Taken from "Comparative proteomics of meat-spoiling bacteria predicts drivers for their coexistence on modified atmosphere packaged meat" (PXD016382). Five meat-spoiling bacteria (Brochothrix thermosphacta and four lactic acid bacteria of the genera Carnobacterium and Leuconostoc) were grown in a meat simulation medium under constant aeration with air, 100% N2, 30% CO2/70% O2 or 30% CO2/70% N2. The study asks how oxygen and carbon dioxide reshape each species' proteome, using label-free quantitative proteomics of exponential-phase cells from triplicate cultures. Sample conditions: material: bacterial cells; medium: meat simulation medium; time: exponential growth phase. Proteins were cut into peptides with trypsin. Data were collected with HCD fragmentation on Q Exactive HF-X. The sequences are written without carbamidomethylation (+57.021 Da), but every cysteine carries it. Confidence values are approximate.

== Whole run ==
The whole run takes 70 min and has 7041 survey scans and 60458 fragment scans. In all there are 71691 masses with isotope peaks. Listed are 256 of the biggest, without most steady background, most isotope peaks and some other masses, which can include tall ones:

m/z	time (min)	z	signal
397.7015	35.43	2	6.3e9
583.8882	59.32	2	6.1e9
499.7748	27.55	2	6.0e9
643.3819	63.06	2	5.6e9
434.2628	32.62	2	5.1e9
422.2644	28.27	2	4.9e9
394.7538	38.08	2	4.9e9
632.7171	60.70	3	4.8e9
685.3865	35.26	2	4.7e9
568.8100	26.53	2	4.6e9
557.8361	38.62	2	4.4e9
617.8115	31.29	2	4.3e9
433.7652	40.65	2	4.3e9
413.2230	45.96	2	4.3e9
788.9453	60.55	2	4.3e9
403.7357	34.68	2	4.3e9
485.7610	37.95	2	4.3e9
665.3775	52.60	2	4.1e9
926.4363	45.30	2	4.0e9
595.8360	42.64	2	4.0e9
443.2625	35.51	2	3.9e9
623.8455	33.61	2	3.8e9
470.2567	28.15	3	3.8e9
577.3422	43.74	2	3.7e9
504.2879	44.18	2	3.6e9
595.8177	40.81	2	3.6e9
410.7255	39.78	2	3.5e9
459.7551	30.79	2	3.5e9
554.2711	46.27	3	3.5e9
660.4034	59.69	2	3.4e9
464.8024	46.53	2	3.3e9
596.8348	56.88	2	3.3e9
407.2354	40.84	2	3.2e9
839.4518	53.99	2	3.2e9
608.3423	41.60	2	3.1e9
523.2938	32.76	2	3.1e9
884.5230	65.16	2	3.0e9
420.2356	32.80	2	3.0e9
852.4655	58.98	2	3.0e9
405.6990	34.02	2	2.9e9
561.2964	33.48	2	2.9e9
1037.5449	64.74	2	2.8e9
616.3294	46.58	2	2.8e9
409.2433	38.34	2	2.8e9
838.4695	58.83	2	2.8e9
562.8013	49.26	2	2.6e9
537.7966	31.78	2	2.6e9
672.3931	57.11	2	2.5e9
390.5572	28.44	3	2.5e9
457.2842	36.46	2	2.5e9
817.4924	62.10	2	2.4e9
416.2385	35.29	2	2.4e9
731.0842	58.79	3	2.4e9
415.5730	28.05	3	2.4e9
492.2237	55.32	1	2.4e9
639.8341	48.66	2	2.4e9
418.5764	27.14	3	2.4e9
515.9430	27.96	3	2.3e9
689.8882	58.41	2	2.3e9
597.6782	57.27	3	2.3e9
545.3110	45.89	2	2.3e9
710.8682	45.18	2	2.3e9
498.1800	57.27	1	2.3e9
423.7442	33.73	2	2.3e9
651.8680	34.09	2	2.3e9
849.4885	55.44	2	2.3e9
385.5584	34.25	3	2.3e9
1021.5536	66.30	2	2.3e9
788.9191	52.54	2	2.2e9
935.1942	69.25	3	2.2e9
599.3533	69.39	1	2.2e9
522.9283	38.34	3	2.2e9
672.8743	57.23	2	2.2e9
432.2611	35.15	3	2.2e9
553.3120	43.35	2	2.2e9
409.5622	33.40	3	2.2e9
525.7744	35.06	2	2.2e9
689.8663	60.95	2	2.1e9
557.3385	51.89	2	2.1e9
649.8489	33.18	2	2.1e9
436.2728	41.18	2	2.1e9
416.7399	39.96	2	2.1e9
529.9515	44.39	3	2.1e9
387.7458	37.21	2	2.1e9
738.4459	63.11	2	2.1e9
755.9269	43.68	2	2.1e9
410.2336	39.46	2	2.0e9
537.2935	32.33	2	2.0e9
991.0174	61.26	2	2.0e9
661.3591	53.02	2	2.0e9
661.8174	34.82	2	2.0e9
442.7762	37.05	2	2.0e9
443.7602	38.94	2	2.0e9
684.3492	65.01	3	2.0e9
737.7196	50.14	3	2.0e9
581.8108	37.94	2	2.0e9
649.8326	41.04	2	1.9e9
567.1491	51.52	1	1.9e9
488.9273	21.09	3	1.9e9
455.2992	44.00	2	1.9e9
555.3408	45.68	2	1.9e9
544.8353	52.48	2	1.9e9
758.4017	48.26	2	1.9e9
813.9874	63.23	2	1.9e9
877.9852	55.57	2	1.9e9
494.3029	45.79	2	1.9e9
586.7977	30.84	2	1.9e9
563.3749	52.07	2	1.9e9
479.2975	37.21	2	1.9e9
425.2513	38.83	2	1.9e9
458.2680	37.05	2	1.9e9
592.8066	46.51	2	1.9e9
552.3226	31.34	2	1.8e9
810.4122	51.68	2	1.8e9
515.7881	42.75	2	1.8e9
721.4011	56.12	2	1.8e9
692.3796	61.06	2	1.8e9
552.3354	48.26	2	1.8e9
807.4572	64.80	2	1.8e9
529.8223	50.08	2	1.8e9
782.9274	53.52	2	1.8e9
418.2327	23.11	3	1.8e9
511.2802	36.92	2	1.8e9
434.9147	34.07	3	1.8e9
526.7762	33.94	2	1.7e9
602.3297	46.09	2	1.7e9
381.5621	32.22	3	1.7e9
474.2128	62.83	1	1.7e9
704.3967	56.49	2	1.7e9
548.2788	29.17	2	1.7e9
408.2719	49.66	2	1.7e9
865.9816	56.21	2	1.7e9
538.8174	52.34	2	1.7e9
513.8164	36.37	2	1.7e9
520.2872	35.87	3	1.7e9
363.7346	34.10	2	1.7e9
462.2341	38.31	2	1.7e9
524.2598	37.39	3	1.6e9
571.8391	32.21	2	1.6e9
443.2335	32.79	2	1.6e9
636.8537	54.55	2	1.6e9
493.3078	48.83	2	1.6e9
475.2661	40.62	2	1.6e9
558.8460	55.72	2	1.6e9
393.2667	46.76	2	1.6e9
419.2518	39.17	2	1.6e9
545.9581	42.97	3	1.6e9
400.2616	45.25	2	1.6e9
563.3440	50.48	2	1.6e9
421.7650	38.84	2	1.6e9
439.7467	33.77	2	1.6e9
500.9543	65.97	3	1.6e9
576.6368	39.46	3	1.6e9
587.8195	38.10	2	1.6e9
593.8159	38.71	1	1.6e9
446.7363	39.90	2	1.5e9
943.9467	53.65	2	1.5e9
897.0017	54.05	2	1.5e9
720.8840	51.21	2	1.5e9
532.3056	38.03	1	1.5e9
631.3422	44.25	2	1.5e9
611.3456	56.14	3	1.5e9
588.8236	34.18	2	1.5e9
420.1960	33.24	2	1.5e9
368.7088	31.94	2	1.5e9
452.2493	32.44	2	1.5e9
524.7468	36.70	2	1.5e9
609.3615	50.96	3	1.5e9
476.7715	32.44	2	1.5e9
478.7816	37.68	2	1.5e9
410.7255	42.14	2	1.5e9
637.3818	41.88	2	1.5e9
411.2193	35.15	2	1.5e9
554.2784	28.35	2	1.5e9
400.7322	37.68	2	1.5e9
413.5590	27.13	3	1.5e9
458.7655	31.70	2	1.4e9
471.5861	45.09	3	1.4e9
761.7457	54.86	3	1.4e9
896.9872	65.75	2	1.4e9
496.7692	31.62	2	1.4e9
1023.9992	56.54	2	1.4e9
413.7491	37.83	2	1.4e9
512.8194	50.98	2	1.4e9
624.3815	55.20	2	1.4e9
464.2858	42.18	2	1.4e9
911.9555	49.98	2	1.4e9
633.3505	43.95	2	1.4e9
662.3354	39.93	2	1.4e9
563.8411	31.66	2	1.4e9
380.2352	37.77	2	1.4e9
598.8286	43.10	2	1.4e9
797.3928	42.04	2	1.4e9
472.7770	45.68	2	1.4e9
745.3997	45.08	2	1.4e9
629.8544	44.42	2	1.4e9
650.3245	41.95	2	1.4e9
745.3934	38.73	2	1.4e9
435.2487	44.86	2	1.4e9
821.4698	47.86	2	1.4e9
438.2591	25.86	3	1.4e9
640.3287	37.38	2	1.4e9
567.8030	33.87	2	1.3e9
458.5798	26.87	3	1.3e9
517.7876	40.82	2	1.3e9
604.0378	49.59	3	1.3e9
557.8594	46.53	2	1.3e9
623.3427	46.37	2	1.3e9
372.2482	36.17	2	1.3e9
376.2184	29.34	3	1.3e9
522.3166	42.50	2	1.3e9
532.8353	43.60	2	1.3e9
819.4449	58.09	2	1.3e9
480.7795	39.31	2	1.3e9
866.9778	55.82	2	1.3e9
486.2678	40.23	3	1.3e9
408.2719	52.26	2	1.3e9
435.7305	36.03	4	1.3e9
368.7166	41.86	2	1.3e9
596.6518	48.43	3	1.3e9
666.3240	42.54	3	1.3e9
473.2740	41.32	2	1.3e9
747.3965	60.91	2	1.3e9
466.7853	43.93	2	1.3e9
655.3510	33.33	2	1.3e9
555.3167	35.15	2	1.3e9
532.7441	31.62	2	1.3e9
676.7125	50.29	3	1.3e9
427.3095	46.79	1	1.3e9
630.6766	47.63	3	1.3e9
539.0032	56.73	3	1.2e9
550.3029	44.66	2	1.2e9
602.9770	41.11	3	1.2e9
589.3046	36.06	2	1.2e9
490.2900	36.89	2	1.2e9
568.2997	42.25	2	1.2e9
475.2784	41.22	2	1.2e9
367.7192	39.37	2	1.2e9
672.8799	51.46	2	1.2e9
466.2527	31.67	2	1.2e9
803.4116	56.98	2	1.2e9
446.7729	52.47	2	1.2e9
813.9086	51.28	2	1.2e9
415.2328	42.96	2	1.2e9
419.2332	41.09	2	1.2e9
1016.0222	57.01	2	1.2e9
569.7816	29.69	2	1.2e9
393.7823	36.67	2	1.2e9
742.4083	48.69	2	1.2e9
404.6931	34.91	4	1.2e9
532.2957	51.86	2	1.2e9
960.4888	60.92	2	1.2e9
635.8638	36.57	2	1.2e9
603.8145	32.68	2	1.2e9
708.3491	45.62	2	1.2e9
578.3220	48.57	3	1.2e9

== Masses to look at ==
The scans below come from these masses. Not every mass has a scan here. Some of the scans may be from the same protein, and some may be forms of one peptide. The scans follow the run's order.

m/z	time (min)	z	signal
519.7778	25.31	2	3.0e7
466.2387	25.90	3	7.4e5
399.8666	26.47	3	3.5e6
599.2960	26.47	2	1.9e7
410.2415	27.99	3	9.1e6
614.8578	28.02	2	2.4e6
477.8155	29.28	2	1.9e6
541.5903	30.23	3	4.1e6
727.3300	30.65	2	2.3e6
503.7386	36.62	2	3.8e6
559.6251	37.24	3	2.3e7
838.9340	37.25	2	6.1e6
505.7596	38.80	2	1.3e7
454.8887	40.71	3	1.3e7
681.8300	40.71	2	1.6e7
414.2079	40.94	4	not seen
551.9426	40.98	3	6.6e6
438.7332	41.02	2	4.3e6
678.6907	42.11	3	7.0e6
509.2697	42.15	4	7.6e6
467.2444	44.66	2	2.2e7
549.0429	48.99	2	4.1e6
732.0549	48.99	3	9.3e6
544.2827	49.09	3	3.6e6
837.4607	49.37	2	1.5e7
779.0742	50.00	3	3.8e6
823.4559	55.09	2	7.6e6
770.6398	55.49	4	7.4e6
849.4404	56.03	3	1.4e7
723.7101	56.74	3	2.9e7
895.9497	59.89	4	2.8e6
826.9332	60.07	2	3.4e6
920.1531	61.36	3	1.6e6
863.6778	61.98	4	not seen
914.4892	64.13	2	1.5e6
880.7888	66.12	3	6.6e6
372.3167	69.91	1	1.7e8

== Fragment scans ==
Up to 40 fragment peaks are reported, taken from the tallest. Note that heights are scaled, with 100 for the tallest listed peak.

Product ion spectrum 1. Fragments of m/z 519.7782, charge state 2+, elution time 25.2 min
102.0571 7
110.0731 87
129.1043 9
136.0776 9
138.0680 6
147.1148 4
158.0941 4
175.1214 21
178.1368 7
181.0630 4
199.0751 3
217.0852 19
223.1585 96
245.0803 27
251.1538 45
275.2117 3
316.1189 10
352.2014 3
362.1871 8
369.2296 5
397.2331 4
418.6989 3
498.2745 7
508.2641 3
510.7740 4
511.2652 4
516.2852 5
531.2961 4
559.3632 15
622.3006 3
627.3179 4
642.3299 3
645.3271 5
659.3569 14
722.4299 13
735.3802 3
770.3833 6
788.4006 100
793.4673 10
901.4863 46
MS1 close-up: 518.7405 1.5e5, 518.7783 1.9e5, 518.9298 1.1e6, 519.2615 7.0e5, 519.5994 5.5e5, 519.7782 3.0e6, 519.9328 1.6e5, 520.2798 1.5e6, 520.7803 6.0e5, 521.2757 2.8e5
Suggested sequence: HIEQNLER - 0.99
Protein: Protein DltD (dltD, A0A291KH91)
Fragment ions: 788.4006 (y6); 223.1585 (a2); 110.0731 (imm H); 901.4863 (y7); 251.1538 (b2); 175.1214 (y1); 659.3569 (y5); 362.1871 (b3-H2O); 102.0571 (imm E); 770.3833 (y6-H2O); 531.2961 (y4); 510.7740 (parent-H2O^2+); 511.2652 (parent-NH3^2+); 158.0941 (y1-NH3); 352.2014 (a3); 642.3299 (y5-NH3); 622.3006 (b5)

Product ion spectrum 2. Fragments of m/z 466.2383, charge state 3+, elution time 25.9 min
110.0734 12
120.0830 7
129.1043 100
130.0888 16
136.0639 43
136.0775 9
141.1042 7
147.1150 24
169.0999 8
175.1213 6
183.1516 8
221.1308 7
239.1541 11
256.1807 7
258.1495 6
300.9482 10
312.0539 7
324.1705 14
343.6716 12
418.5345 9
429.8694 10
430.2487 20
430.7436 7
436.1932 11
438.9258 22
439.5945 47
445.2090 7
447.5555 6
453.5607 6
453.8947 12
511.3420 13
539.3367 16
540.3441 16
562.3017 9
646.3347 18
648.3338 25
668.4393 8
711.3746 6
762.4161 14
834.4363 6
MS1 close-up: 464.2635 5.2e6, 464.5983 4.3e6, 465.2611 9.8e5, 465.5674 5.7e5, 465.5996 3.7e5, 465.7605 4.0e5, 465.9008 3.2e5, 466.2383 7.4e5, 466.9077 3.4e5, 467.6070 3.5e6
Suggested sequence: not identified

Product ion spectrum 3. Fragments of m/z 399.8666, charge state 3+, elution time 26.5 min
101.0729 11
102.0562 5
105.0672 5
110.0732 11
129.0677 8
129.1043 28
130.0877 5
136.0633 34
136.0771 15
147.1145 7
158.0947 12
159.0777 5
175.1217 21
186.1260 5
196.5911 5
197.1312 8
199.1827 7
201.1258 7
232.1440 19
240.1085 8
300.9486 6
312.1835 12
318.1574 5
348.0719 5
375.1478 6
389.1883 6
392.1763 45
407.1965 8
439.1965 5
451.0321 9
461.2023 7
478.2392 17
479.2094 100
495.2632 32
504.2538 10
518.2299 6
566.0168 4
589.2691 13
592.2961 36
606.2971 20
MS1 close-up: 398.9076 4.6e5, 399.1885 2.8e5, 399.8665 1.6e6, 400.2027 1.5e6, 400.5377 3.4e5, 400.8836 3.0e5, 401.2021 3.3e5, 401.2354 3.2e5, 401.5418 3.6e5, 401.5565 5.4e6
Suggested sequence: KYDAQLSCGR - 0.99
Protein: DNA topoisomerase 3 (topB, A0A1D2K9H7)
Fragment ions: 479.2094 (y4); 392.1763 (y3); 592.2961 (y5); 175.1217 (y1); 606.2971 (b5); 232.1440 (y2); 478.2392 (b4); 136.0771 (imm Y); 589.2691 (b5-NH3); 158.0947 (y1-NH3); 101.0729 (imm Q); 240.1085 (y4^2+); 407.1965 (b3); 461.2023 (y4-H2O); 201.1258 (internal LS); 389.1883 (b3-H2O); 375.1478 (y3-NH3); 196.5911 (y3^2+)

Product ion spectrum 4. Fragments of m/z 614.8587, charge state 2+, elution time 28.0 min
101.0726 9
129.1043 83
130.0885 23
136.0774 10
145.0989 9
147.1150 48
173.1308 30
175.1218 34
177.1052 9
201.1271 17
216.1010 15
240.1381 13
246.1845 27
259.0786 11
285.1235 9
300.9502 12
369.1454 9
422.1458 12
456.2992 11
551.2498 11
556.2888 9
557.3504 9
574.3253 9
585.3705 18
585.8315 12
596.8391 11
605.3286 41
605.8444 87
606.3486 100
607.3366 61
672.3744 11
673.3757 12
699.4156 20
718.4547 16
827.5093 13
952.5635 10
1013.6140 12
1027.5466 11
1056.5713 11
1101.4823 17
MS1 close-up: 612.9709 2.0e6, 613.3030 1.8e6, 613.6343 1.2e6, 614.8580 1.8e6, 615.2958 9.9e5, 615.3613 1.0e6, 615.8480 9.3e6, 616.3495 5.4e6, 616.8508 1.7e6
Suggested sequence: QSSVKNPEIVK - 0.99
Protein: DNA topoisomerase 3 (topB, A0A1D2K9H7)
Fragment ions: 606.3486 (parent-NH3^2+); 129.1043 (y1-H2O); 147.1150 (y1); 246.1845 (y2); 130.0885 (y1-NH3); 699.4156 (y6); 585.3705 (y5); 216.1010 (b2); 827.5093 (y7); 1013.6140 (y9); 285.1235 (b3-H2O); 101.0726 (a1)

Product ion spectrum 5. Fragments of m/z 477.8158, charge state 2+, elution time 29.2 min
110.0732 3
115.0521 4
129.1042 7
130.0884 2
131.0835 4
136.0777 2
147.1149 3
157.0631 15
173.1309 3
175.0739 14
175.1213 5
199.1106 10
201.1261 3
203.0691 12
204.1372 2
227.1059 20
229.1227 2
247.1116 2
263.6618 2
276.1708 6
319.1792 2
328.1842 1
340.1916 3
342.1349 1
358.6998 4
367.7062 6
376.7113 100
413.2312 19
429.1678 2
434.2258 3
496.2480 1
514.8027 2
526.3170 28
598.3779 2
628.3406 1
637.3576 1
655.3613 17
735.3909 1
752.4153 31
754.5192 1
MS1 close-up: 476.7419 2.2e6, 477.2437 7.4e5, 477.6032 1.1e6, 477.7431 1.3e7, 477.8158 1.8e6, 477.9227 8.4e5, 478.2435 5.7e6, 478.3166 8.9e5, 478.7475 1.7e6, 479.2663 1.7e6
Suggested sequence: TVLRQPIK - 0.90
Protein: DNA topoisomerase 3 (topB, A0A1D2K9H7)
Fragment ions: 147.1149 (y1); 201.1261 (b2); 173.1309 (a2); 130.0884 (y1-NH3); 598.3779 (b5)

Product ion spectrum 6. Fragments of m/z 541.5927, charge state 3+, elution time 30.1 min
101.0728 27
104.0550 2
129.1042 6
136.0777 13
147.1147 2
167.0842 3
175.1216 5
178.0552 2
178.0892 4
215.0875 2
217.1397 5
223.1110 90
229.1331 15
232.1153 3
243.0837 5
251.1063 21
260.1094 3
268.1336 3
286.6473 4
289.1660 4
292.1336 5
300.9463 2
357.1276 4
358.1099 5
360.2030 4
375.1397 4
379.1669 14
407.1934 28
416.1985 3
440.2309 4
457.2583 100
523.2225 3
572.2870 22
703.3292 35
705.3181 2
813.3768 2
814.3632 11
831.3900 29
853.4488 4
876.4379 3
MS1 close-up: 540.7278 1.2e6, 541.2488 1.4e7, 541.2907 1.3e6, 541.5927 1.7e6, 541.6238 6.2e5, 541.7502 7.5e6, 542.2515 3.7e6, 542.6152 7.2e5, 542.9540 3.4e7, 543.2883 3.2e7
Suggested sequence: MLVCQDPECNTKK - 0.60
Protein: DNA topoisomerase 3 (topB, A0A1D2K9H7), if the peptide is right
Fragment ions: 217.1397 (a2); 876.4379 (y7); 147.1147 (y1); 104.0550 (imm M)

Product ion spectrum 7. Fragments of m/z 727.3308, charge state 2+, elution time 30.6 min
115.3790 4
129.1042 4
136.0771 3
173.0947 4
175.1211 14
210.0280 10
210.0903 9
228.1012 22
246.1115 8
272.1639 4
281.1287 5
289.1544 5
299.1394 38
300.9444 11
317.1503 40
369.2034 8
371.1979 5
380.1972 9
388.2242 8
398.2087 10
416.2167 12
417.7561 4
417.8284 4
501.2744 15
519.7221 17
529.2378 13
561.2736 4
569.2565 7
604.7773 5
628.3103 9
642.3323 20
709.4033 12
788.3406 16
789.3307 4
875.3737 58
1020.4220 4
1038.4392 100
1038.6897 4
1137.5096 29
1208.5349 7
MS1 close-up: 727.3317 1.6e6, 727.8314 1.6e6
Suggested sequence: GSTAVYSCVCGHR - 0.99
Protein: DNA topoisomerase 3 (topB, A0A1D2K9H7)
Fragment ions: 1038.4392 (y8); 875.3737 (y7); 317.1503 (b4); 299.1394 (b4-H2O); 1137.5096 (y9); 228.1012 (b3-H2O); 519.7221 (y8^2+); 788.3406 (y6); 175.1211 (y1); 529.2378 (y4); 416.2167 (b5); 398.2087 (b5-H2O); 628.3103 (y5); 388.2242 (a5); 369.2034 (y3); 246.1115 (b3); 1208.5349 (y10); 569.2565 (y9^2+); 604.7773 (y10^2+); 289.1544 (a4); 1020.4220 (y8-H2O); 561.2736 (b6-H2O); 173.0947 (internal TA); 272.1639 (internal TAV); 136.0771 (imm Y)

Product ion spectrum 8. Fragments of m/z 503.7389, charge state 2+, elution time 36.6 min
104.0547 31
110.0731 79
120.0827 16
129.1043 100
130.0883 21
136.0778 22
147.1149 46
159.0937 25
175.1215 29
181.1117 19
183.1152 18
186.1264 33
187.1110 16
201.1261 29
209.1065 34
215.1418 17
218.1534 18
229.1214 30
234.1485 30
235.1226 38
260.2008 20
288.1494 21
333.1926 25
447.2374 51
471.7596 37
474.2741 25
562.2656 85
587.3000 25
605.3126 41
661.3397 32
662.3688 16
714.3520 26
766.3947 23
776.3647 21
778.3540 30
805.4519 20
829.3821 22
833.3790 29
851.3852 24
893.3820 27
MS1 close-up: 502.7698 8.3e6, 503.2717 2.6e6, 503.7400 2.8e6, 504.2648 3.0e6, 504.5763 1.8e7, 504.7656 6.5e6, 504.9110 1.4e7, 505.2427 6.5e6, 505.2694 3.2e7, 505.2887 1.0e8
Suggested sequence: IDSYFM[Oxidation]SK - 0.99
Protein: Protein DltD (dltD, A0A291KH91)
Fragment ions: 129.1043 (y1-H2O); 147.1149 (y1); 104.0547 (imm M); 234.1485 (y2); 229.1214 (b2); 778.3540 (y6); 201.1261 (a2); 893.3820 (y7); 714.3520 (y6-CH4SO); 136.0778 (imm Y); 829.3821 (y7-CH4SO); 130.0883 (y1-NH3); 120.0827 (imm F)
Looks chimeric with: HPAALDMDVDNTGR (3+, m/z 504.58): 175.1215 (y1); 235.1226 (b2); 333.1926 (y3); 447.2374 (y4); 562.2656 (y5); 605.3126 (b6); 661.3397 (y6); 776.3647 (y7); 851.3852 (b8)

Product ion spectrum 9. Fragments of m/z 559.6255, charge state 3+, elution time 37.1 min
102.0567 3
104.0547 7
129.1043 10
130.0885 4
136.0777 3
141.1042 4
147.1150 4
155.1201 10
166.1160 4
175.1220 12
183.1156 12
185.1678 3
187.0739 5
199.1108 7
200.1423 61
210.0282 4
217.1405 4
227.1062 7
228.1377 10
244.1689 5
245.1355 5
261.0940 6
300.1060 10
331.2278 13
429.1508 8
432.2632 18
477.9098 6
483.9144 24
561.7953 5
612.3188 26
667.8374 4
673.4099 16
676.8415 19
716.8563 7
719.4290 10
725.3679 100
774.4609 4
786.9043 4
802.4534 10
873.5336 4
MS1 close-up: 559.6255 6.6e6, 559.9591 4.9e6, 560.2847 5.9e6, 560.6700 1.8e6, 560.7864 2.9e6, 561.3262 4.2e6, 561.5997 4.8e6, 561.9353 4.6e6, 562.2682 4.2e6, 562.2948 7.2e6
Suggested sequence: NLPETYNAQSLDRR - 0.90
Protein: Protein DltD (dltD, A0A291KH91)
Fragment ions: 725.3679 (y12^2+); 200.1423 (a2); 612.3188 (y10^2+); 483.9144 (y12^3+); 676.8415 (y11^2+); 331.2278 (y2); 175.1220 (y1); 228.1377 (b2); 227.1062 (internal PE); 199.1108 (internal PE-CO); 716.8563 (y12-NH3^2+); 561.7953 (y9^2+); 166.1160 (y2^2+); 667.8374 (y11-H2O^2+); 102.0567 (imm E); 136.0777 (imm Y)

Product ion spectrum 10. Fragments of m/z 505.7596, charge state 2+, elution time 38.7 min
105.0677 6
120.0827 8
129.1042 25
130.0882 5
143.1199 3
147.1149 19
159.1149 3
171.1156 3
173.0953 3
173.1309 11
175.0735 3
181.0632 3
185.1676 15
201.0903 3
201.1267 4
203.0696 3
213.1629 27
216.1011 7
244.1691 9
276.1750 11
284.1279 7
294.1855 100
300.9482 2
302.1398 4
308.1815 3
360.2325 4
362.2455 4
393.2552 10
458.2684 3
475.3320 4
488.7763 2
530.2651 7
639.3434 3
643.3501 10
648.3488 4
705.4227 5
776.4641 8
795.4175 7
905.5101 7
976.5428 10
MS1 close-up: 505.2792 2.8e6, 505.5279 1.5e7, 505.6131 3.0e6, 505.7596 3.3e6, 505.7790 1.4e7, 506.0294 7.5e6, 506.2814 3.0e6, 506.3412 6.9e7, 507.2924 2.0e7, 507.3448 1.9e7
Suggested sequence: SQFIQEMK - 0.90
Protein: DNA topoisomerase 3 (topB, A0A1D2K9H7)
Fragment ions: 147.1149 (y1); 120.0827 (imm F); 216.1011 (b2); 795.4175 (y6); 130.0882 (y1-NH3); 648.3488 (y5)

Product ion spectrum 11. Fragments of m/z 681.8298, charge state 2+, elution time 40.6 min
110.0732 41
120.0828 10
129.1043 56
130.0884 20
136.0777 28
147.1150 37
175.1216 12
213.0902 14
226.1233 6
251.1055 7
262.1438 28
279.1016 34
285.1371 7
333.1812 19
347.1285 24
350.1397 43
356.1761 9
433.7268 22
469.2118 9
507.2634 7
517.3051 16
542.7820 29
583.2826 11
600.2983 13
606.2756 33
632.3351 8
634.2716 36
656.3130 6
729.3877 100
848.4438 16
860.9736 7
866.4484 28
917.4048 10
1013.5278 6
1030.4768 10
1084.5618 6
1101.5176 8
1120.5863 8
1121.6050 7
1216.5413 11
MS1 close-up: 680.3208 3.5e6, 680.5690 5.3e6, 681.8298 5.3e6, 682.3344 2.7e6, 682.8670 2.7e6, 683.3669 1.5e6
Suggested sequence: YDAFHPDALADK - 0.99
Protein: Protein DltD (dltD, A0A291KH91)
Fragment ions: 729.3877 (y7); 129.1043 (y1-H2O); 350.1397 (b3); 110.0732 (imm H); 147.1150 (y1); 634.2716 (b5); 279.1016 (b2); 606.2756 (a5); 542.7820 (y10^2+); 136.0777 (imm Y); 262.1438 (y2); 866.4484 (y8); 433.7268 (y8^2+); 130.0884 (y1-NH3); 333.1812 (y3); 848.4438 (y8-H2O); 517.3051 (y5); 213.0902 (internal PD); 600.2983 (y11^2+); 1216.5413 (b11); 583.2826 (internal PDALAD); 1030.4768 (b9); 120.0828 (imm F); 356.1761 (internal AFH); 632.3351 (y6); 1101.5176 (b10); 251.1055 (a2); 285.1371 (internal FH); 507.2634 (y9^2+); 1013.5278 (y9); 1084.5618 (y10)

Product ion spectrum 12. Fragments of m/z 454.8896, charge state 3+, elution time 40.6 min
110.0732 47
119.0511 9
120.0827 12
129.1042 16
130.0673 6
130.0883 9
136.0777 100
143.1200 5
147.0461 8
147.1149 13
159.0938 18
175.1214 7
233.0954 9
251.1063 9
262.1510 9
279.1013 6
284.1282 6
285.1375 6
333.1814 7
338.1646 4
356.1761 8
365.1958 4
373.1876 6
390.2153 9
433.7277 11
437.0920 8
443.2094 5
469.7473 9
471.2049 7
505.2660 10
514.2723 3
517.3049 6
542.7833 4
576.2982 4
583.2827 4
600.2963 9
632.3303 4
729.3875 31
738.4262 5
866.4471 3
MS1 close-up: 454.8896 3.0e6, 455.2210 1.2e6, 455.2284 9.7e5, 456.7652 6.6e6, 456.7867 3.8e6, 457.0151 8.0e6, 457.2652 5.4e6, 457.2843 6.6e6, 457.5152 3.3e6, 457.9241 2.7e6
Same neutral mass as scan 11, in a different charge state and at about the same time. Recurring here: that scan's y3, y5, y6, y7, y8, y8^2+, y10^2+ and y11^2+.
Suggested sequence: YDAFHPDALADK - 0.99
Protein: Protein DltD (dltD, A0A291KH91)
Fragment ions: 136.0777 (imm Y); 110.0732 (imm H); 729.3875 (y7); 129.1042 (y1-H2O); 147.1149 (y1); 120.0827 (imm F); 433.7277 (y8^2+); 600.2963 (y11^2+); 251.1063 (a2); 130.0883 (y1-NH3); 356.1761 (internal AFH); 333.1814 (y3); 471.2049 (internal DAFH); 279.1013 (b2); 285.1375 (internal FH); 284.1282 (internal PDA); 517.3049 (y5); 583.2827 (internal PDALAD); 542.7833 (y10^2+); 365.1958 (y7^2+); 632.3303 (y6); 866.4471 (y8)

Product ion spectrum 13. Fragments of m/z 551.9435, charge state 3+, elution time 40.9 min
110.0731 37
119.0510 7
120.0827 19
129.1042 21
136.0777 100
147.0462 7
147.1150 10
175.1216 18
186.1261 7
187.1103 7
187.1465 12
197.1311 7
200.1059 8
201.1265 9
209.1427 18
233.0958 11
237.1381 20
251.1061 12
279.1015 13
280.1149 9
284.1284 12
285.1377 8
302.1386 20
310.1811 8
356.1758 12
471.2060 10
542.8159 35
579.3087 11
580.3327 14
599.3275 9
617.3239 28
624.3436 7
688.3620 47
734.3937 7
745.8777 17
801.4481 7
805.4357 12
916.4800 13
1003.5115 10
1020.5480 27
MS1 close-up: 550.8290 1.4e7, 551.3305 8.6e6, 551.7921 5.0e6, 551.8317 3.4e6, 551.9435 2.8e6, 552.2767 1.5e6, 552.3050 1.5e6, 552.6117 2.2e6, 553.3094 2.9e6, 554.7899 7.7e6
Against scan 12, the neutral mass is about 291.16 Da heavier. Shared peaks include that scan's b2 and y1. Moved by the same mass, divided by the ion's charge: that scan's y3 to 624.3436 (y5 here), y7 to 1020.5480 (y9 here), y8^2+ to 579.3087 (y10^2+ here), y10^2+ to 688.3620 (y12^2+ here), y11^2+ to 745.8777 (y13^2+ here).
Suggested sequence: YDAFHPDALADKYK - 0.99
Protein: Protein DltD (dltD, A0A291KH91)
Fragment ions: 136.0777 (imm Y); 688.3620 (y12^2+); 110.0731 (imm H); 1020.5480 (y9); 129.1042 (y1-H2O); 120.0827 (imm F); 745.8777 (y13^2+); 279.1015 (b2); 251.1061 (a2); 356.1758 (internal AFH); 284.1284 (internal PDA); 579.3087 (y10^2+); 147.1150 (y1); 471.2060 (internal DAFH); 285.1377 (internal FH); 310.1811 (y2); 624.3436 (y5)

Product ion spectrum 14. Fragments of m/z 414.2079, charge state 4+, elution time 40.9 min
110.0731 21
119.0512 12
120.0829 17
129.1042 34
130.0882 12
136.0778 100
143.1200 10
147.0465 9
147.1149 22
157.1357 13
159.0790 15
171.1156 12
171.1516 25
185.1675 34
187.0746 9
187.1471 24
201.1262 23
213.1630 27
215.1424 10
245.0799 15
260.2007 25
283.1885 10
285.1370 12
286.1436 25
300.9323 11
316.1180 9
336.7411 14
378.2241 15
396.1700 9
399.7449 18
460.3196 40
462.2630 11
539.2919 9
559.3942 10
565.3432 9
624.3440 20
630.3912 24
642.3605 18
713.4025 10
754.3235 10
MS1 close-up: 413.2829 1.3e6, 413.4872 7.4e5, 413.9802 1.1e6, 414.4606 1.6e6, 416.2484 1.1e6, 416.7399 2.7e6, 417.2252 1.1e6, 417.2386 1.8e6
Suggested sequence: YDAFHPDALADKYK - 0.60
Protein: Protein DltD (dltD, A0A291KH91), if the peptide is right
Fragment ions: 136.0778 (imm Y); 147.1149 (y1); 110.0731 (imm H); 624.3440 (y5); 120.0829 (imm F); 130.0882 (y1-NH3)

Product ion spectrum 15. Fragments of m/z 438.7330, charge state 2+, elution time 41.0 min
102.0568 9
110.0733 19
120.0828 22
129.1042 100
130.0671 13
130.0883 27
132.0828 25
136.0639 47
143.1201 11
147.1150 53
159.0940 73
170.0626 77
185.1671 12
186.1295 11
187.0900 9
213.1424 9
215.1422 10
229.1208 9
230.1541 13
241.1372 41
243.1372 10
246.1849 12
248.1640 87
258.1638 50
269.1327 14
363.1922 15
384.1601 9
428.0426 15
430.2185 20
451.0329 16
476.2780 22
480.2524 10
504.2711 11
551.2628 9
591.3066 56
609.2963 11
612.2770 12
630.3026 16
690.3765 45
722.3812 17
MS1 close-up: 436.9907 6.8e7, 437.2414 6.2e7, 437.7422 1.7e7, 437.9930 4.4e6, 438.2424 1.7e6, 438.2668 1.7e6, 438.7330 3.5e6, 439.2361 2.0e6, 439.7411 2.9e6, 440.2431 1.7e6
Suggested sequence: WVDLDTK - 0.99
Protein: Protein DltD (dltD, A0A291KH91)
Fragment ions: 129.1042 (y1-H2O); 248.1640 (y2); 159.0940 (imm W); 591.3066 (y5); 147.1150 (y1); 258.1638 (a2); 690.3765 (y6); 130.0883 (y1-NH3); 476.2780 (y4); 430.2185 (parent-NH3^2+); 363.1922 (y3); 230.1541 (y2-H2O); 229.1208 (internal DL)

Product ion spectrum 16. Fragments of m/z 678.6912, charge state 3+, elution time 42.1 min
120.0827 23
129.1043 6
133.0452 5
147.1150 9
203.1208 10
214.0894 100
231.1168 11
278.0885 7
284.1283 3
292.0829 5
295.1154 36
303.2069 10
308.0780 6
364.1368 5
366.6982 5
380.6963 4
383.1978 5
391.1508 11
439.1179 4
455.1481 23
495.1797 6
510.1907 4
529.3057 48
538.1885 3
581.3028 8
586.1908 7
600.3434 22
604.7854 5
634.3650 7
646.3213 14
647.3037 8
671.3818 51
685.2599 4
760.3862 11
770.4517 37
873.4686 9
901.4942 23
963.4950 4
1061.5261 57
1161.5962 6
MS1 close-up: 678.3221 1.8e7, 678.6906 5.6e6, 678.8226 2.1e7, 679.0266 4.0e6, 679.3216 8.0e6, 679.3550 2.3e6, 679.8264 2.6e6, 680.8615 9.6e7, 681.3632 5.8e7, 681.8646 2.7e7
Suggested sequence: VSDHHAIIPTEEAPNYLK - 0.90
Protein: DNA topoisomerase 3 (topB, A0A1D2K9H7)
Fragment ions: 760.3862 (b7); 147.1150 (y1); 873.4686 (b8); 647.3037 (b6); 581.3028 (y10^2+); 634.3650 (y5); 1161.5962 (y10); 129.1043 (y1-H2O); 380.6963 (b7^2+); 963.4950 (y8); 284.1283 (b3-H2O)
Looks chimeric with: FM[Oxidation]CMVAAPEGVK (2+, m/z 678.32): 295.1154 (b2); 303.2069 (y3); 455.1481 (b3); 529.3057 (y5); 586.1908 (b4); 600.3434 (y6); 671.3818 (y7); 685.2599 (b5); 770.4517 (y8); 901.4942 (y9); 1061.5261 (y10)

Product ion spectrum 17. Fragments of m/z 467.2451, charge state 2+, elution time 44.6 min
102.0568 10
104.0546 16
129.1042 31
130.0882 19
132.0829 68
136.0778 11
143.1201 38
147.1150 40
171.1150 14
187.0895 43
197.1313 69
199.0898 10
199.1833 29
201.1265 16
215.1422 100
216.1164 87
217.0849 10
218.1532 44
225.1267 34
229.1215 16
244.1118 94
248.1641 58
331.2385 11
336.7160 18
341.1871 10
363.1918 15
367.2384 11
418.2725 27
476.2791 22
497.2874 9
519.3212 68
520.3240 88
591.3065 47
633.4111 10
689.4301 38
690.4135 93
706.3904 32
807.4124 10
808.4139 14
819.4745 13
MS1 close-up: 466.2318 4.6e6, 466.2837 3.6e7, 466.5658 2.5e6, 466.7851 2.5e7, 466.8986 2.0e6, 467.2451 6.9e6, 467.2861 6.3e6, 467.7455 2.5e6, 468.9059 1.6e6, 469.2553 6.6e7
Relative to scan 15, the neutral mass is about 57.02 Da heavier. Recurring here: that scan's y1, y2, y3, y4 and y5.
Suggested sequence: GWVDLDTK - 0.99
Protein: Protein DltD (dltD, A0A291KH91)
Fragment ions: 244.1118 (b2); 216.1164 (a2); 248.1641 (y2); 591.3065 (y5); 147.1150 (y1); 129.1042 (y1-H2O); 476.2791 (y4); 130.0882 (y1-NH3); 363.1918 (y3)
Looks chimeric with: ELGLTSIAK (2+, m/z 466.28): 218.1532 (y2); 331.2385 (y3); 418.2725 (y4); 519.3212 (y5); 689.4301 (y7)

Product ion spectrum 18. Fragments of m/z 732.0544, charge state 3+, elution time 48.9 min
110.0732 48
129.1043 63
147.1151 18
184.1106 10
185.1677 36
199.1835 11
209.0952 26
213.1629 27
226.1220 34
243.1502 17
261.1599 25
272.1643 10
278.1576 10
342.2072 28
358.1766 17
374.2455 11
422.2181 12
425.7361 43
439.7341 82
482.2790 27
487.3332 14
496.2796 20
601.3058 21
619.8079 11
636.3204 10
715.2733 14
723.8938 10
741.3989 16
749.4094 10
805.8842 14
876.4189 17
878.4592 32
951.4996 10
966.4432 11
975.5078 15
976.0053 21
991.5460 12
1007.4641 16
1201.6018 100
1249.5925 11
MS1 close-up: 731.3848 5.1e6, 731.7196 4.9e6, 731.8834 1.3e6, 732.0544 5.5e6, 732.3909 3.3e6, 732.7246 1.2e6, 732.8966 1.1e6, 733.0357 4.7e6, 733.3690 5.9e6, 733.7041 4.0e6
Suggested sequence: NKDVIGNHIPDNSWDILNK with an M+2 precursor - 0.99
Protein: Protein DltD (dltD, A0A291KH91)
Fragment ions: 1201.6018 (y10); 439.7341 (b8^2+); 129.1043 (y1-H2O); 110.0732 (imm H); 185.1677 (internal VI-CO); 226.1220 (b2-NH3); 878.4592 (b8); 342.2072 (internal DIL); 213.1629 (internal VI); 261.1599 (y2); 976.0053 (y17^2+ iso1); 601.3058 (y10^2+); 496.2796 (b9^2+); 147.1151 (y1); 358.1766 (b3); 243.1502 (b2); 741.3989 (b7); 975.5078 (y17^2+); 487.3332 (y4); 991.5460 (b9); 422.2181 (internal IGNH); 374.2455 (y3)

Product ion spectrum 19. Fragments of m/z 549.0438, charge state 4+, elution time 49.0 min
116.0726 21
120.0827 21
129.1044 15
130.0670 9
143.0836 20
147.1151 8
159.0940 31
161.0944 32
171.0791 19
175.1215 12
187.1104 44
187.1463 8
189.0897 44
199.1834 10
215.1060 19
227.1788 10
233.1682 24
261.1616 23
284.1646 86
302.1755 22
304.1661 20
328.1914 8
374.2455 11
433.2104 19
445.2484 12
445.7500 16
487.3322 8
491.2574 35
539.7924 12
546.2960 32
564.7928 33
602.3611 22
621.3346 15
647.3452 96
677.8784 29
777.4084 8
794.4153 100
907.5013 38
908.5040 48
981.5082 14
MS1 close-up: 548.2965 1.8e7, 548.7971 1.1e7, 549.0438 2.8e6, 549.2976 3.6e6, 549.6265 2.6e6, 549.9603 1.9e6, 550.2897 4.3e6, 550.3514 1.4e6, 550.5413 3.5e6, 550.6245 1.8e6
Suggested sequence: NKDVIGNHIPDNSWDILNK with an M+1 precursor - 0.50
Protein: Protein DltD (dltD, A0A291KH91), if the peptide is right
Fragment ions: 159.0940 (imm W); 602.3611 (y5); 171.0791 (b3-NH3^2+); 374.2455 (y3); 487.3322 (y4); 147.1151 (y1)

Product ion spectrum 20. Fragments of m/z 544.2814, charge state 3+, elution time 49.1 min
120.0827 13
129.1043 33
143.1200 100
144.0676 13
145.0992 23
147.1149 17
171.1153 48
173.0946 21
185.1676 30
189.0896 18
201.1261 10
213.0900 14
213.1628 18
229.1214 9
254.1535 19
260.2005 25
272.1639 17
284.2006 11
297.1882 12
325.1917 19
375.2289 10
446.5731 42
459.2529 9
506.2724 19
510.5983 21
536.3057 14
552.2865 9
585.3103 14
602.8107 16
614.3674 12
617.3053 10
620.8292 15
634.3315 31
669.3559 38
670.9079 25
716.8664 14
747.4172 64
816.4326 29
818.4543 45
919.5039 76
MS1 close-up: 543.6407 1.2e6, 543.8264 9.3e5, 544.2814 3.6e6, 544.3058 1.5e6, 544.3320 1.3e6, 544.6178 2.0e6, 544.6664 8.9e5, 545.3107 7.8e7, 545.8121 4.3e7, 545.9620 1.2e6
Suggested sequence: TPDLTADWEDKLAR - 0.90
Protein: DNA topoisomerase 3 (topB, A0A1D2K9H7)
Fragment ions: 171.1153 (a2); 602.8107 (y10^2+); 716.8664 (y12^2+); 459.2529 (y7^2+); 552.2865 (y9^2+)

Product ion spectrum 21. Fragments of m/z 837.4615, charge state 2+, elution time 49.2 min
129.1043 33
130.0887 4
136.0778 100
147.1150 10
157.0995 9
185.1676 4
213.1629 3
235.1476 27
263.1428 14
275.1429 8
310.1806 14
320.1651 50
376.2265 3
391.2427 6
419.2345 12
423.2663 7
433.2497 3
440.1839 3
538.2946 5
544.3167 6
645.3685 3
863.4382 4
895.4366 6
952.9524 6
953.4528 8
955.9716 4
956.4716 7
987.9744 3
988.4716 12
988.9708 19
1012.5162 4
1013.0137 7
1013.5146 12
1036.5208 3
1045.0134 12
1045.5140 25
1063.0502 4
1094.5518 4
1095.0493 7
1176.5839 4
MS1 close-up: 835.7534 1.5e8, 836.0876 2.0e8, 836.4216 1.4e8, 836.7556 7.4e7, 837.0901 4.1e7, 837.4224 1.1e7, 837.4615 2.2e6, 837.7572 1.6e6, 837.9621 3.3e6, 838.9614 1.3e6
Suggested sequence: QNVDVQFVVTPVNSK - 0.60
Protein: Protein DltD (dltD, A0A291KH91), if the peptide is right
Fragment ions: 147.1150 (y1); 544.3167 (y5); 1012.5162 (b9-NH3); 130.0887 (y1-NH3); 440.1839 (b4-NH3); 645.3685 (y6)

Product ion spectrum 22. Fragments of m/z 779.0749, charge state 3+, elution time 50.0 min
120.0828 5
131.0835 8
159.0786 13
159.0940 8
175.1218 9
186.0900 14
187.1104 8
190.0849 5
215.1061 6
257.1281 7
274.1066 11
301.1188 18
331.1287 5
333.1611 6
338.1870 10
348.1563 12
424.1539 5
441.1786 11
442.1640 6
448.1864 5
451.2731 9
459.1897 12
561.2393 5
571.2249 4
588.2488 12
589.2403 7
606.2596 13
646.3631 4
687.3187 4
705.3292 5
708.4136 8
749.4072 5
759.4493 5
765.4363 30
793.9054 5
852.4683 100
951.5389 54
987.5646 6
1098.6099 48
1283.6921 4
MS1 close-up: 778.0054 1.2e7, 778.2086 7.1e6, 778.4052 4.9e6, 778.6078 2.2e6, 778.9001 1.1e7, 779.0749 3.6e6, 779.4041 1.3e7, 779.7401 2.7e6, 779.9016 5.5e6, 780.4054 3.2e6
Suggested sequence: DVIGNHIPDNSWDILNKQEK - 0.90
Protein: Protein DltD (dltD, A0A291KH91)
Fragment ions: 187.1104 (a2); 159.0940 (imm W); 215.1061 (b2); 987.5646 (y8); 749.4072 (b7); 759.4493 (y6); 793.9054 (y13^2+); 646.3631 (y5)
Looks chimeric with: SADGQFVSGGSILYR (2+, m/z 778.90): 159.0786 (b2); 175.1218 (y1); 274.1066 (b3); 331.1287 (b4); 338.1870 (y2); 451.2731 (y3); 459.1897 (b5); 606.2596 (b6); 705.3292 (b7); 708.4136 (y6); 765.4363 (y7); 852.4683 (y8); 951.5389 (y9); 1098.6099 (y10); 1283.6921 (y12)

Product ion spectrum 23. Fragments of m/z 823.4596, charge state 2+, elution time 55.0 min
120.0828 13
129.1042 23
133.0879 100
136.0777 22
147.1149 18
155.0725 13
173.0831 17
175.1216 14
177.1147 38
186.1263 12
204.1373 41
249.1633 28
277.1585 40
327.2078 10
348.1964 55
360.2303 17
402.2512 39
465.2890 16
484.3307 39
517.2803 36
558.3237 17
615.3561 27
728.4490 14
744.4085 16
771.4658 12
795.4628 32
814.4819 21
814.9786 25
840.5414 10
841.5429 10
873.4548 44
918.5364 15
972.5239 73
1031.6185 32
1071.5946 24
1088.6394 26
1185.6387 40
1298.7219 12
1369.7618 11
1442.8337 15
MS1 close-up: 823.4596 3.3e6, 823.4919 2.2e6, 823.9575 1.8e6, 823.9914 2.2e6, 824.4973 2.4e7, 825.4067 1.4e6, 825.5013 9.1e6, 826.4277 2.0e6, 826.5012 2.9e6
Suggested sequence: LYALNVVEQVN[Deamidated]GGLR - 0.99
Protein: DNA topoisomerase 3 (topB, A0A1D2K9H7)
Fragment ions: 972.5239 (y9); 348.1964 (b3); 873.4548 (y8); 277.1585 (b2); 1185.6387 (y11); 402.2512 (y4); 517.2803 (y5); 249.1633 (a2); 1071.5946 (y10); 136.0777 (imm Y); 744.4085 (y7); 175.1216 (y1); 1298.7219 (y12); 1369.7618 (y13); 327.2078 (internal LNV)

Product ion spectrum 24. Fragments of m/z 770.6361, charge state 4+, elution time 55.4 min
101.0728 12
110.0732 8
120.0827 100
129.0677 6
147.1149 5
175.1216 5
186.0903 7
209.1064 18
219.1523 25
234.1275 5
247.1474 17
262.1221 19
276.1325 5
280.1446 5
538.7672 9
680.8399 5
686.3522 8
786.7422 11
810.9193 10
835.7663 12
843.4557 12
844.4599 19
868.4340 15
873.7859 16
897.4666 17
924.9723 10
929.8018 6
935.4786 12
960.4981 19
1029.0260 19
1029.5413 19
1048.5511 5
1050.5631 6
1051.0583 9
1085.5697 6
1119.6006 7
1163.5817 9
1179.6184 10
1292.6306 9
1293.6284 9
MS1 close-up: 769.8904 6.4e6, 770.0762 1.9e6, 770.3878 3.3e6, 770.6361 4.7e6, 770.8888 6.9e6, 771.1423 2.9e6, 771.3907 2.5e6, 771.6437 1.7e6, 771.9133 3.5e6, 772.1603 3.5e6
Suggested sequence: GAFNANFSTLHAIDFINNTNINETERR - 0.90
Protein: Protein DltD (dltD, A0A291KH91)
Fragment ions: 120.0827 (imm F); 960.4981 (y16^2+); 1029.0260 (y17^2+); 262.1221 (internal FN); 209.1064 (internal HA); 897.4666 (y23^3+); 873.7859 (y22^3+); 868.4340 (y14^2+); 935.4786 (y24^3+); 101.0728 (a2); 835.7663 (y21^3+); 786.7422 (y20^3+); 1179.6184 (y20^2+); 924.9723 (y15^2+); 810.9193 (y13^2+); 686.3522 (y17^3+); 110.0732 (imm H); 186.0903 (internal NA); 1085.5697 (y18^2+); 129.0677 (b2); 234.1275 (internal FN-CO); 680.8399 (y11^2+); 175.1216 (y1)

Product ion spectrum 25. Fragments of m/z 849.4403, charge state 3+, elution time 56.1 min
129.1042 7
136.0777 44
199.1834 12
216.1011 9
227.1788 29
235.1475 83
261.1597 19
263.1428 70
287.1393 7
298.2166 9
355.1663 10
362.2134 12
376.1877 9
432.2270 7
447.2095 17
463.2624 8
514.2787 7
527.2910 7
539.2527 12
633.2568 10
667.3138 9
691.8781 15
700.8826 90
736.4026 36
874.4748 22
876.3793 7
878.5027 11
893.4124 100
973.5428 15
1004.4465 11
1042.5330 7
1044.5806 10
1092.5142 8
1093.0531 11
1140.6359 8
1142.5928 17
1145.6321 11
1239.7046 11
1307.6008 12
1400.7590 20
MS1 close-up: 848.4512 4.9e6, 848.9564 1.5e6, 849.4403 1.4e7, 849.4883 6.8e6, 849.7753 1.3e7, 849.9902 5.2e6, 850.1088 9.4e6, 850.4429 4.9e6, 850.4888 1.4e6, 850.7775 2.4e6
Suggested sequence: YVVTWALGHLVTNAQPEQYDNK - 0.99
Protein: DNA topoisomerase 3 (topB, A0A1D2K9H7)
Fragment ions: 893.4124 (y7); 235.1475 (a2); 263.1428 (b2); 136.0777 (imm Y); 261.1597 (y2); 447.2095 (y7^2+); 1142.5928 (y20^2+); 362.2134 (b3); 1307.6008 (y11); 539.2527 (y4); 1239.7046 (b11); 1093.0531 (y19^2+); 1004.4465 (y8-NH3); 633.2568 (internal PEQYD); 355.1663 (internal QPE); 376.1877 (y3); 216.1011 (internal TN); 667.3138 (y5); 1140.6359 (b10); 463.2624 (b4); 1092.5142 (y9); 287.1393 (internal TNA); 876.3793 (y7-NH3); 1042.5330 (y18^2+); 514.2787 (b9^2+); 129.1042 (y1-H2O)
Looks chimeric with: LLAPGTTAVTELVEQR (2+, m/z 849.49): 227.1788 (b2); 298.2166 (b3); 432.2270 (y3); 874.4748 (y7); 973.5428 (y8); 1044.5806 (y9); 1145.6321 (y10); 1400.7590 (y13)

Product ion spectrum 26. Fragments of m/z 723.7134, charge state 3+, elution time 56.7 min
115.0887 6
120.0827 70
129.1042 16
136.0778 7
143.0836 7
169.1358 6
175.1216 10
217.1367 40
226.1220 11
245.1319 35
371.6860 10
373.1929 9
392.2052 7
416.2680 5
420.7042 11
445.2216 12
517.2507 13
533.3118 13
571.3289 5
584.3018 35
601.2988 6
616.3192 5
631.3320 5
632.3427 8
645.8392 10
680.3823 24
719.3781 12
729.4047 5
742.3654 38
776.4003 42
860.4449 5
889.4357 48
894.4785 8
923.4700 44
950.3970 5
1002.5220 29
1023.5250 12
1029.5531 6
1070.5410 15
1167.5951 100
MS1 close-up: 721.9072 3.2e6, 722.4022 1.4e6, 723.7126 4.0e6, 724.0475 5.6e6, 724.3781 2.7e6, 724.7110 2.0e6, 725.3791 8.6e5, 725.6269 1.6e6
Suggested sequence: AAMKDPQFIPFFGSSELQR - 0.90
Protein: Protein DltD (dltD, A0A291KH91)
Fragment ions: 1167.5951 (y10); 120.0827 (imm F); 889.4357 (b8); 923.4700 (y8); 776.4003 (y7); 217.1367 (internal PF-CO); 742.3654 (b7); 584.3018 (y10^2+); 245.1319 (internal PF); 1002.5220 (b9); 1070.5410 (y9); 517.2507 (b5); 719.3781 (y6); 445.2216 (b8^2+); 226.1220 (internal PQ); 175.1216 (y1); 371.6860 (b7^2+); 373.1929 (internal PQF); 632.3427 (y5); 143.0836 (b2); 392.2052 (internal PFF); 115.0887 (a2); 416.2680 (y3)

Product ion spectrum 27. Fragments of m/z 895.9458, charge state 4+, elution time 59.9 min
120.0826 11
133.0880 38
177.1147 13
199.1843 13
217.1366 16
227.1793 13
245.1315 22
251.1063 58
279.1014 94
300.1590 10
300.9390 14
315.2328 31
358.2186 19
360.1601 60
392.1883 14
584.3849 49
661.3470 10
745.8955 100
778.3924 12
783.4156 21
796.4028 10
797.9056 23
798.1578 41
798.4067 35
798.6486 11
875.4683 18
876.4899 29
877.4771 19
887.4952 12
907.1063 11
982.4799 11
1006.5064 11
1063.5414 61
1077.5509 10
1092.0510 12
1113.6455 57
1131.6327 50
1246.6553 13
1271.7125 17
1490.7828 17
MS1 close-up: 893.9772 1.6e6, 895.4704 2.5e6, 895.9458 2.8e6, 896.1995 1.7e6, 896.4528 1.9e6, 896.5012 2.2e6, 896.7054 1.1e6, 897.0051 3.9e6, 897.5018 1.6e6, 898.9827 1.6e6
Suggested sequence: DYIPFLIGHAGTESLDHYLTMQAMGDSLNNKK with an M+1 precursor - 0.30; alternatively DYIPFLIGHAGTESLDHYLTMQ[Deamidated]AMGDSLNNKK - 0.30
The extra dalton could be deamidation or an isotope peak.
Protein: Protein DltD (dltD, A0A291KH91), if the peptide is right
Fragment ions, assuming the first: 279.1014 (b2); 1063.5414 (y29^3+); 251.1063 (a2); 798.1578 (y29^4+ iso1); 798.4067 (y29^4+ iso2); 797.9056 (y29^4+); 358.2186 (internal IPF); 875.4683 (y8); 392.1883 (b3); 120.0826 (imm F); 1006.5064 (y9); 1077.5509 (y10)

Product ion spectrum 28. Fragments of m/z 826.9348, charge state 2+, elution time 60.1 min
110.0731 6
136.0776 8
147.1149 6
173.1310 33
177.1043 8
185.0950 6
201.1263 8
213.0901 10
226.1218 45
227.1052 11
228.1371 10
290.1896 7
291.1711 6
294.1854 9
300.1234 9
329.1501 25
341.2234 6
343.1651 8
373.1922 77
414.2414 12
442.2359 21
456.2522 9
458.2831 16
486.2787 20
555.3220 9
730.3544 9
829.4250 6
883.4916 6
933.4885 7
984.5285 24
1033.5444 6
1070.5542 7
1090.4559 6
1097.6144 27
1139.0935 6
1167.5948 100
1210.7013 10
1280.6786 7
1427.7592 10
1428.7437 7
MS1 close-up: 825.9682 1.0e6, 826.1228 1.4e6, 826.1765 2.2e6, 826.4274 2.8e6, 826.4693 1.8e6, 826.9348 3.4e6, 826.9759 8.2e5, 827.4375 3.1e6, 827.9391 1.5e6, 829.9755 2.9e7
Suggested sequence: PQFIPFFGSSELQR - 0.60
Protein: Protein DltD (dltD, A0A291KH91), if the peptide is right
Fragment ions: 1167.5948 (y10); 373.1922 (b3); 226.1218 (b2); 486.2787 (b4); 458.2831 (a4); 1427.7592 (y12); 1280.6786 (y11)

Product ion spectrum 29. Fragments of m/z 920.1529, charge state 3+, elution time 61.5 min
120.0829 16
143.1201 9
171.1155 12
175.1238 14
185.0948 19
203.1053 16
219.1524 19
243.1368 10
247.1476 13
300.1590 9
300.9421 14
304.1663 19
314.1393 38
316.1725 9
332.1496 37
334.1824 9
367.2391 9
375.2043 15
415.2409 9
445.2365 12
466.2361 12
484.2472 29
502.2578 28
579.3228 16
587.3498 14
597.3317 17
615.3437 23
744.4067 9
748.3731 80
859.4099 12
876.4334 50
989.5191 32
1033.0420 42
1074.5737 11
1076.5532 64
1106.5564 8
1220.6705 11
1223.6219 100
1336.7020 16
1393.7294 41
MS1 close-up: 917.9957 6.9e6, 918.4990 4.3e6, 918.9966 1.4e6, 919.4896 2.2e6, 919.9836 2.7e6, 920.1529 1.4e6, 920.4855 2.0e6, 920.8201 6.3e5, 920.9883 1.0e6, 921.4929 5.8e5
Suggested sequence: FVSVLM[Oxidation]PATVYTEQTIEATIKDER with an M+1 precursor - 0.90
Protein: DNA topoisomerase 3 (topB, A0A1D2K9H7)
Fragment ions: 1033.0420 (y18^2+); 219.1524 (a2); 304.1663 (y2); 579.3228 (y10-H2O^2+); 120.0829 (imm F); 175.1238 (y1); 247.1476 (b2); 316.1725 (b3-H2O); 744.4067 (y6-NH3); 334.1824 (b3); 415.2409 (b4-H2O); 1106.5564 (y19^2+)

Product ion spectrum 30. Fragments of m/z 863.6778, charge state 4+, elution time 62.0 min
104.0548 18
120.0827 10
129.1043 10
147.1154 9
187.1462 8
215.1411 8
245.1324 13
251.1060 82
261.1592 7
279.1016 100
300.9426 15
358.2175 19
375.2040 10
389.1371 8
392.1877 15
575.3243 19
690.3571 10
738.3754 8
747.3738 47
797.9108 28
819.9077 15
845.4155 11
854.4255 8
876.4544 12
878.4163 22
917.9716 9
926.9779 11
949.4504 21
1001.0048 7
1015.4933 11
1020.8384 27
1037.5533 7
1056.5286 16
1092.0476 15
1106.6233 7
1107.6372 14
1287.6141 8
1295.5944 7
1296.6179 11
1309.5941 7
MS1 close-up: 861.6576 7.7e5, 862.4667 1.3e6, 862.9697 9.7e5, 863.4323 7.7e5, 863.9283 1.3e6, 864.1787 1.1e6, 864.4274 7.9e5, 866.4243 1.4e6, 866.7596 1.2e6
Suggested sequence: DYIPFLIGHAGTESLDHYLTMQAMGDSLNNK - 0.90
Protein: Protein DltD (dltD, A0A291KH91)
Fragment ions: 279.1016 (b2); 251.1060 (a2); 747.3738 (y7); 1020.8384 (y28^3+); 878.4163 (y8); 949.4504 (y9); 575.3243 (y5); 358.2175 (internal IPF); 104.0548 (imm M); 392.1877 (b3); 245.1324 (internal PF); 1015.4933 (b18^2+); 375.2040 (y3); 690.3571 (y6); 120.0827 (imm F); 129.1043 (y1-H2O); 147.1154 (y1); 187.1462 (internal LT-CO); 215.1411 (internal LT); 1295.5944 (y24^2+); 1309.5941 (y12); 261.1592 (y2)

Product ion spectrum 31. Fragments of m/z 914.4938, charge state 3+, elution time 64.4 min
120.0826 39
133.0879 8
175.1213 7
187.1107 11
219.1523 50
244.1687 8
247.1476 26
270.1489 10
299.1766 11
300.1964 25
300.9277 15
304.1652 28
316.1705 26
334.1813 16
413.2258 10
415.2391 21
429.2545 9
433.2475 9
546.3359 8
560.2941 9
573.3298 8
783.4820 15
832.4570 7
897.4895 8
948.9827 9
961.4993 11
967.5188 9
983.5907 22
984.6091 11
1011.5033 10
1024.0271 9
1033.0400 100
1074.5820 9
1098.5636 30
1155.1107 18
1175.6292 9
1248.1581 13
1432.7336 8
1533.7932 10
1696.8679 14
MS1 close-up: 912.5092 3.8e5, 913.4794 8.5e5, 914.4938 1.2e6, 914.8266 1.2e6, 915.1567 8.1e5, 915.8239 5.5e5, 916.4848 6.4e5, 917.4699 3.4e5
Suggested sequence: FVSVLMPATVYTEQTIEATIKDER - 0.90
Protein: DNA topoisomerase 3 (topB, A0A1D2K9H7)
Fragment ions: 1033.0400 (y18^2+); 219.1523 (a2); 120.0826 (imm F); 1098.5636 (y19^2+); 304.1652 (y2); 316.1705 (b3-H2O); 247.1476 (b2); 300.1964 (internal SVL); 415.2391 (b4-H2O); 1155.1107 (y20^2+); 334.1813 (b3); 1696.8679 (y14); 1248.1581 (y22^2+); 961.4993 (y8); 187.1107 (internal VS); 270.1489 (internal PAT); 1533.7932 (y13); 413.2258 (internal LMPA); 948.9827 (y16^2+); 1024.0271 (y18-H2O^2+); 1074.5820 (y9); 433.2475 (b4); 1175.6292 (y10); 546.3359 (b5); 1432.7336 (y12); 175.1213 (y1); 832.4570 (y7)

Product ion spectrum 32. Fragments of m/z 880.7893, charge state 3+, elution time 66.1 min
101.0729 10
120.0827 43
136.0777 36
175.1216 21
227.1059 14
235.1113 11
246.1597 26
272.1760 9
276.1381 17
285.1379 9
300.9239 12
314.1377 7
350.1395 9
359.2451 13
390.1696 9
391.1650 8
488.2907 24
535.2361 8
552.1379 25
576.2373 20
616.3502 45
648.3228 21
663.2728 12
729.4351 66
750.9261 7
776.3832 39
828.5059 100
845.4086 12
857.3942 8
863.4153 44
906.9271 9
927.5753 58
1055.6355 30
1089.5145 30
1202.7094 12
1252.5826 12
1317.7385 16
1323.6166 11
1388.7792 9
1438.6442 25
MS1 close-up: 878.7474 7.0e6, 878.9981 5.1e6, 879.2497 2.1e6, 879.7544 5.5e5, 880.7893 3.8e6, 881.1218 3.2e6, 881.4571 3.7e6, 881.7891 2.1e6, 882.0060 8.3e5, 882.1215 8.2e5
Suggested sequence: HFSYLQSPEYADFQVVLQELAR - 0.99
Protein: Protein DltD (dltD, A0A291KH91)
Fragment ions: 828.5059 (y7); 729.4351 (y6); 927.5753 (y8); 616.3502 (y5); 863.4153 (b7); 120.0827 (imm F); 776.3832 (b6); 136.0777 (imm Y); 1089.5145 (b9); 1055.6355 (y9); 246.1597 (y2); 1438.6442 (b12); 488.2907 (y4); 648.3228 (b5); 175.1216 (y1); 576.2373 (internal PEYAD); 276.1381 (internal FQ); 1317.7385 (y11); 227.1059 (internal PE); 359.2451 (y3); 845.4086 (b7-H2O); 1202.7094 (y10); 1252.5826 (b10); 235.1113 (internal FS); 1323.6166 (b11); 101.0729 (imm Q); 390.1696 (internal PEY); 906.9271 (b15^2+); 350.1395 (internal YAD); 1388.7792 (y12); 285.1379 (b2); 857.3942 (b14^2+); 535.2361 (b4); 391.1650 (internal DFQ); 314.1377 (internal SPE)

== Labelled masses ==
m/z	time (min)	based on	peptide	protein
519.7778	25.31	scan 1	HIEQNLER	dltD
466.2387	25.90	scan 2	unassigned	-
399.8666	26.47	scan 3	KYDAQLSCGR	topB
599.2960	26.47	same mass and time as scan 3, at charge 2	KYDAQLSCGR	topB
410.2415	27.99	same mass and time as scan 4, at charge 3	QSSVKNPEIVK	topB
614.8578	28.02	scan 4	QSSVKNPEIVK	topB
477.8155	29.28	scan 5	TVLRQPIK	topB
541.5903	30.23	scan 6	MLVCQDPECNTKK (uncertain)	topB, if the peptide is right
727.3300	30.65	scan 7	GSTAVYSCVCGHR	topB
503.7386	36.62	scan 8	IDSYFM[Oxidation]SK	dltD
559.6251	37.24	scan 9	NLPETYNAQSLDRR	dltD
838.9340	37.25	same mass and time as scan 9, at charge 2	NLPETYNAQSLDRR	dltD
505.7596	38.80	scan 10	SQFIQEMK	topB
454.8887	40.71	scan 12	YDAFHPDALADK	dltD
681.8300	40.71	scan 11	YDAFHPDALADK	dltD
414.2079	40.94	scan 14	YDAFHPDALADKYK (uncertain)	dltD, if the peptide is right
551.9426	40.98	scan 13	YDAFHPDALADKYK	dltD
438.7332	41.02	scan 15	WVDLDTK	dltD
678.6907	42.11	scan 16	VSDHHAIIPTEEAPNYLK	topB
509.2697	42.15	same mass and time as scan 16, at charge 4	VSDHHAIIPTEEAPNYLK	topB
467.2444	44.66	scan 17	GWVDLDTK	dltD
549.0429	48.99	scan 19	NKDVIGNHIPDNSWDILNK with an M+1 precursor (uncertain)	dltD, if the peptide is right
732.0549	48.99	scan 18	NKDVIGNHIPDNSWDILNK with an M+2 precursor	dltD
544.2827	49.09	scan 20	TPDLTADWEDKLAR	topB
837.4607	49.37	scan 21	QNVDVQFVVTPVNSK (uncertain)	dltD, if the peptide is right
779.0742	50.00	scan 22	DVIGNHIPDNSWDILNKQEK	dltD
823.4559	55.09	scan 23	LYALNVVEQVN[Deamidated]GGLR	topB
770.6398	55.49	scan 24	GAFNANFSTLHAIDFINNTNINETERR	dltD
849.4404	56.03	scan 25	YVVTWALGHLVTNAQPEQYDNK	topB
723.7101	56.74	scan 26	AAMKDPQFIPFFGSSELQR	dltD
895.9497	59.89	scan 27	DYIPFLIGHAGTESLDHYLTMQAMGDSLNNKK with an M+1 precursor (only a guess)	dltD, if the peptide is right
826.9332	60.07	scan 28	PQFIPFFGSSELQR (uncertain)	dltD, if the peptide is right
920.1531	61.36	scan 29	FVSVLM[Oxidation]PATVYTEQTIEATIKDER with an M+1 precursor	topB
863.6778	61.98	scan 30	DYIPFLIGHAGTESLDHYLTMQAMGDSLNNK	dltD
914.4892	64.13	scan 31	FVSVLMPATVYTEQTIEATIKDER	topB
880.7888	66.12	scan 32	HFSYLQSPEYADFQVVLQELAR	dltD
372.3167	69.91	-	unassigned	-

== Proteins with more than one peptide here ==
- Scans 1, 8, 9, 11, 12, 13, 15, 17, 18, 22, 24, 26, 30 and 32: 13 peptides of Protein DltD (dltD, A0A291KH91). These scans cover residues 57-89, 91-121, 140-166, 215-250, 274-281, 288-309, 377-384 and 401-408 of its 414 residues. Scans 14, 19, 21, 27 and 28 may belong here too.
- Scans 3, 4, 5, 7, 10, 16, 20, 23, 25, 29 and 31: 10 peptides of DNA topoisomerase 3 (topB, A0A1D2K9H7). These scans cover residues 35-56, 181-190, 234-244, 343-350, 361-378, 394-417, 515-529, 547-560, 569-576 and 655-667 of its 721 residues. Scan 6 may belong here too.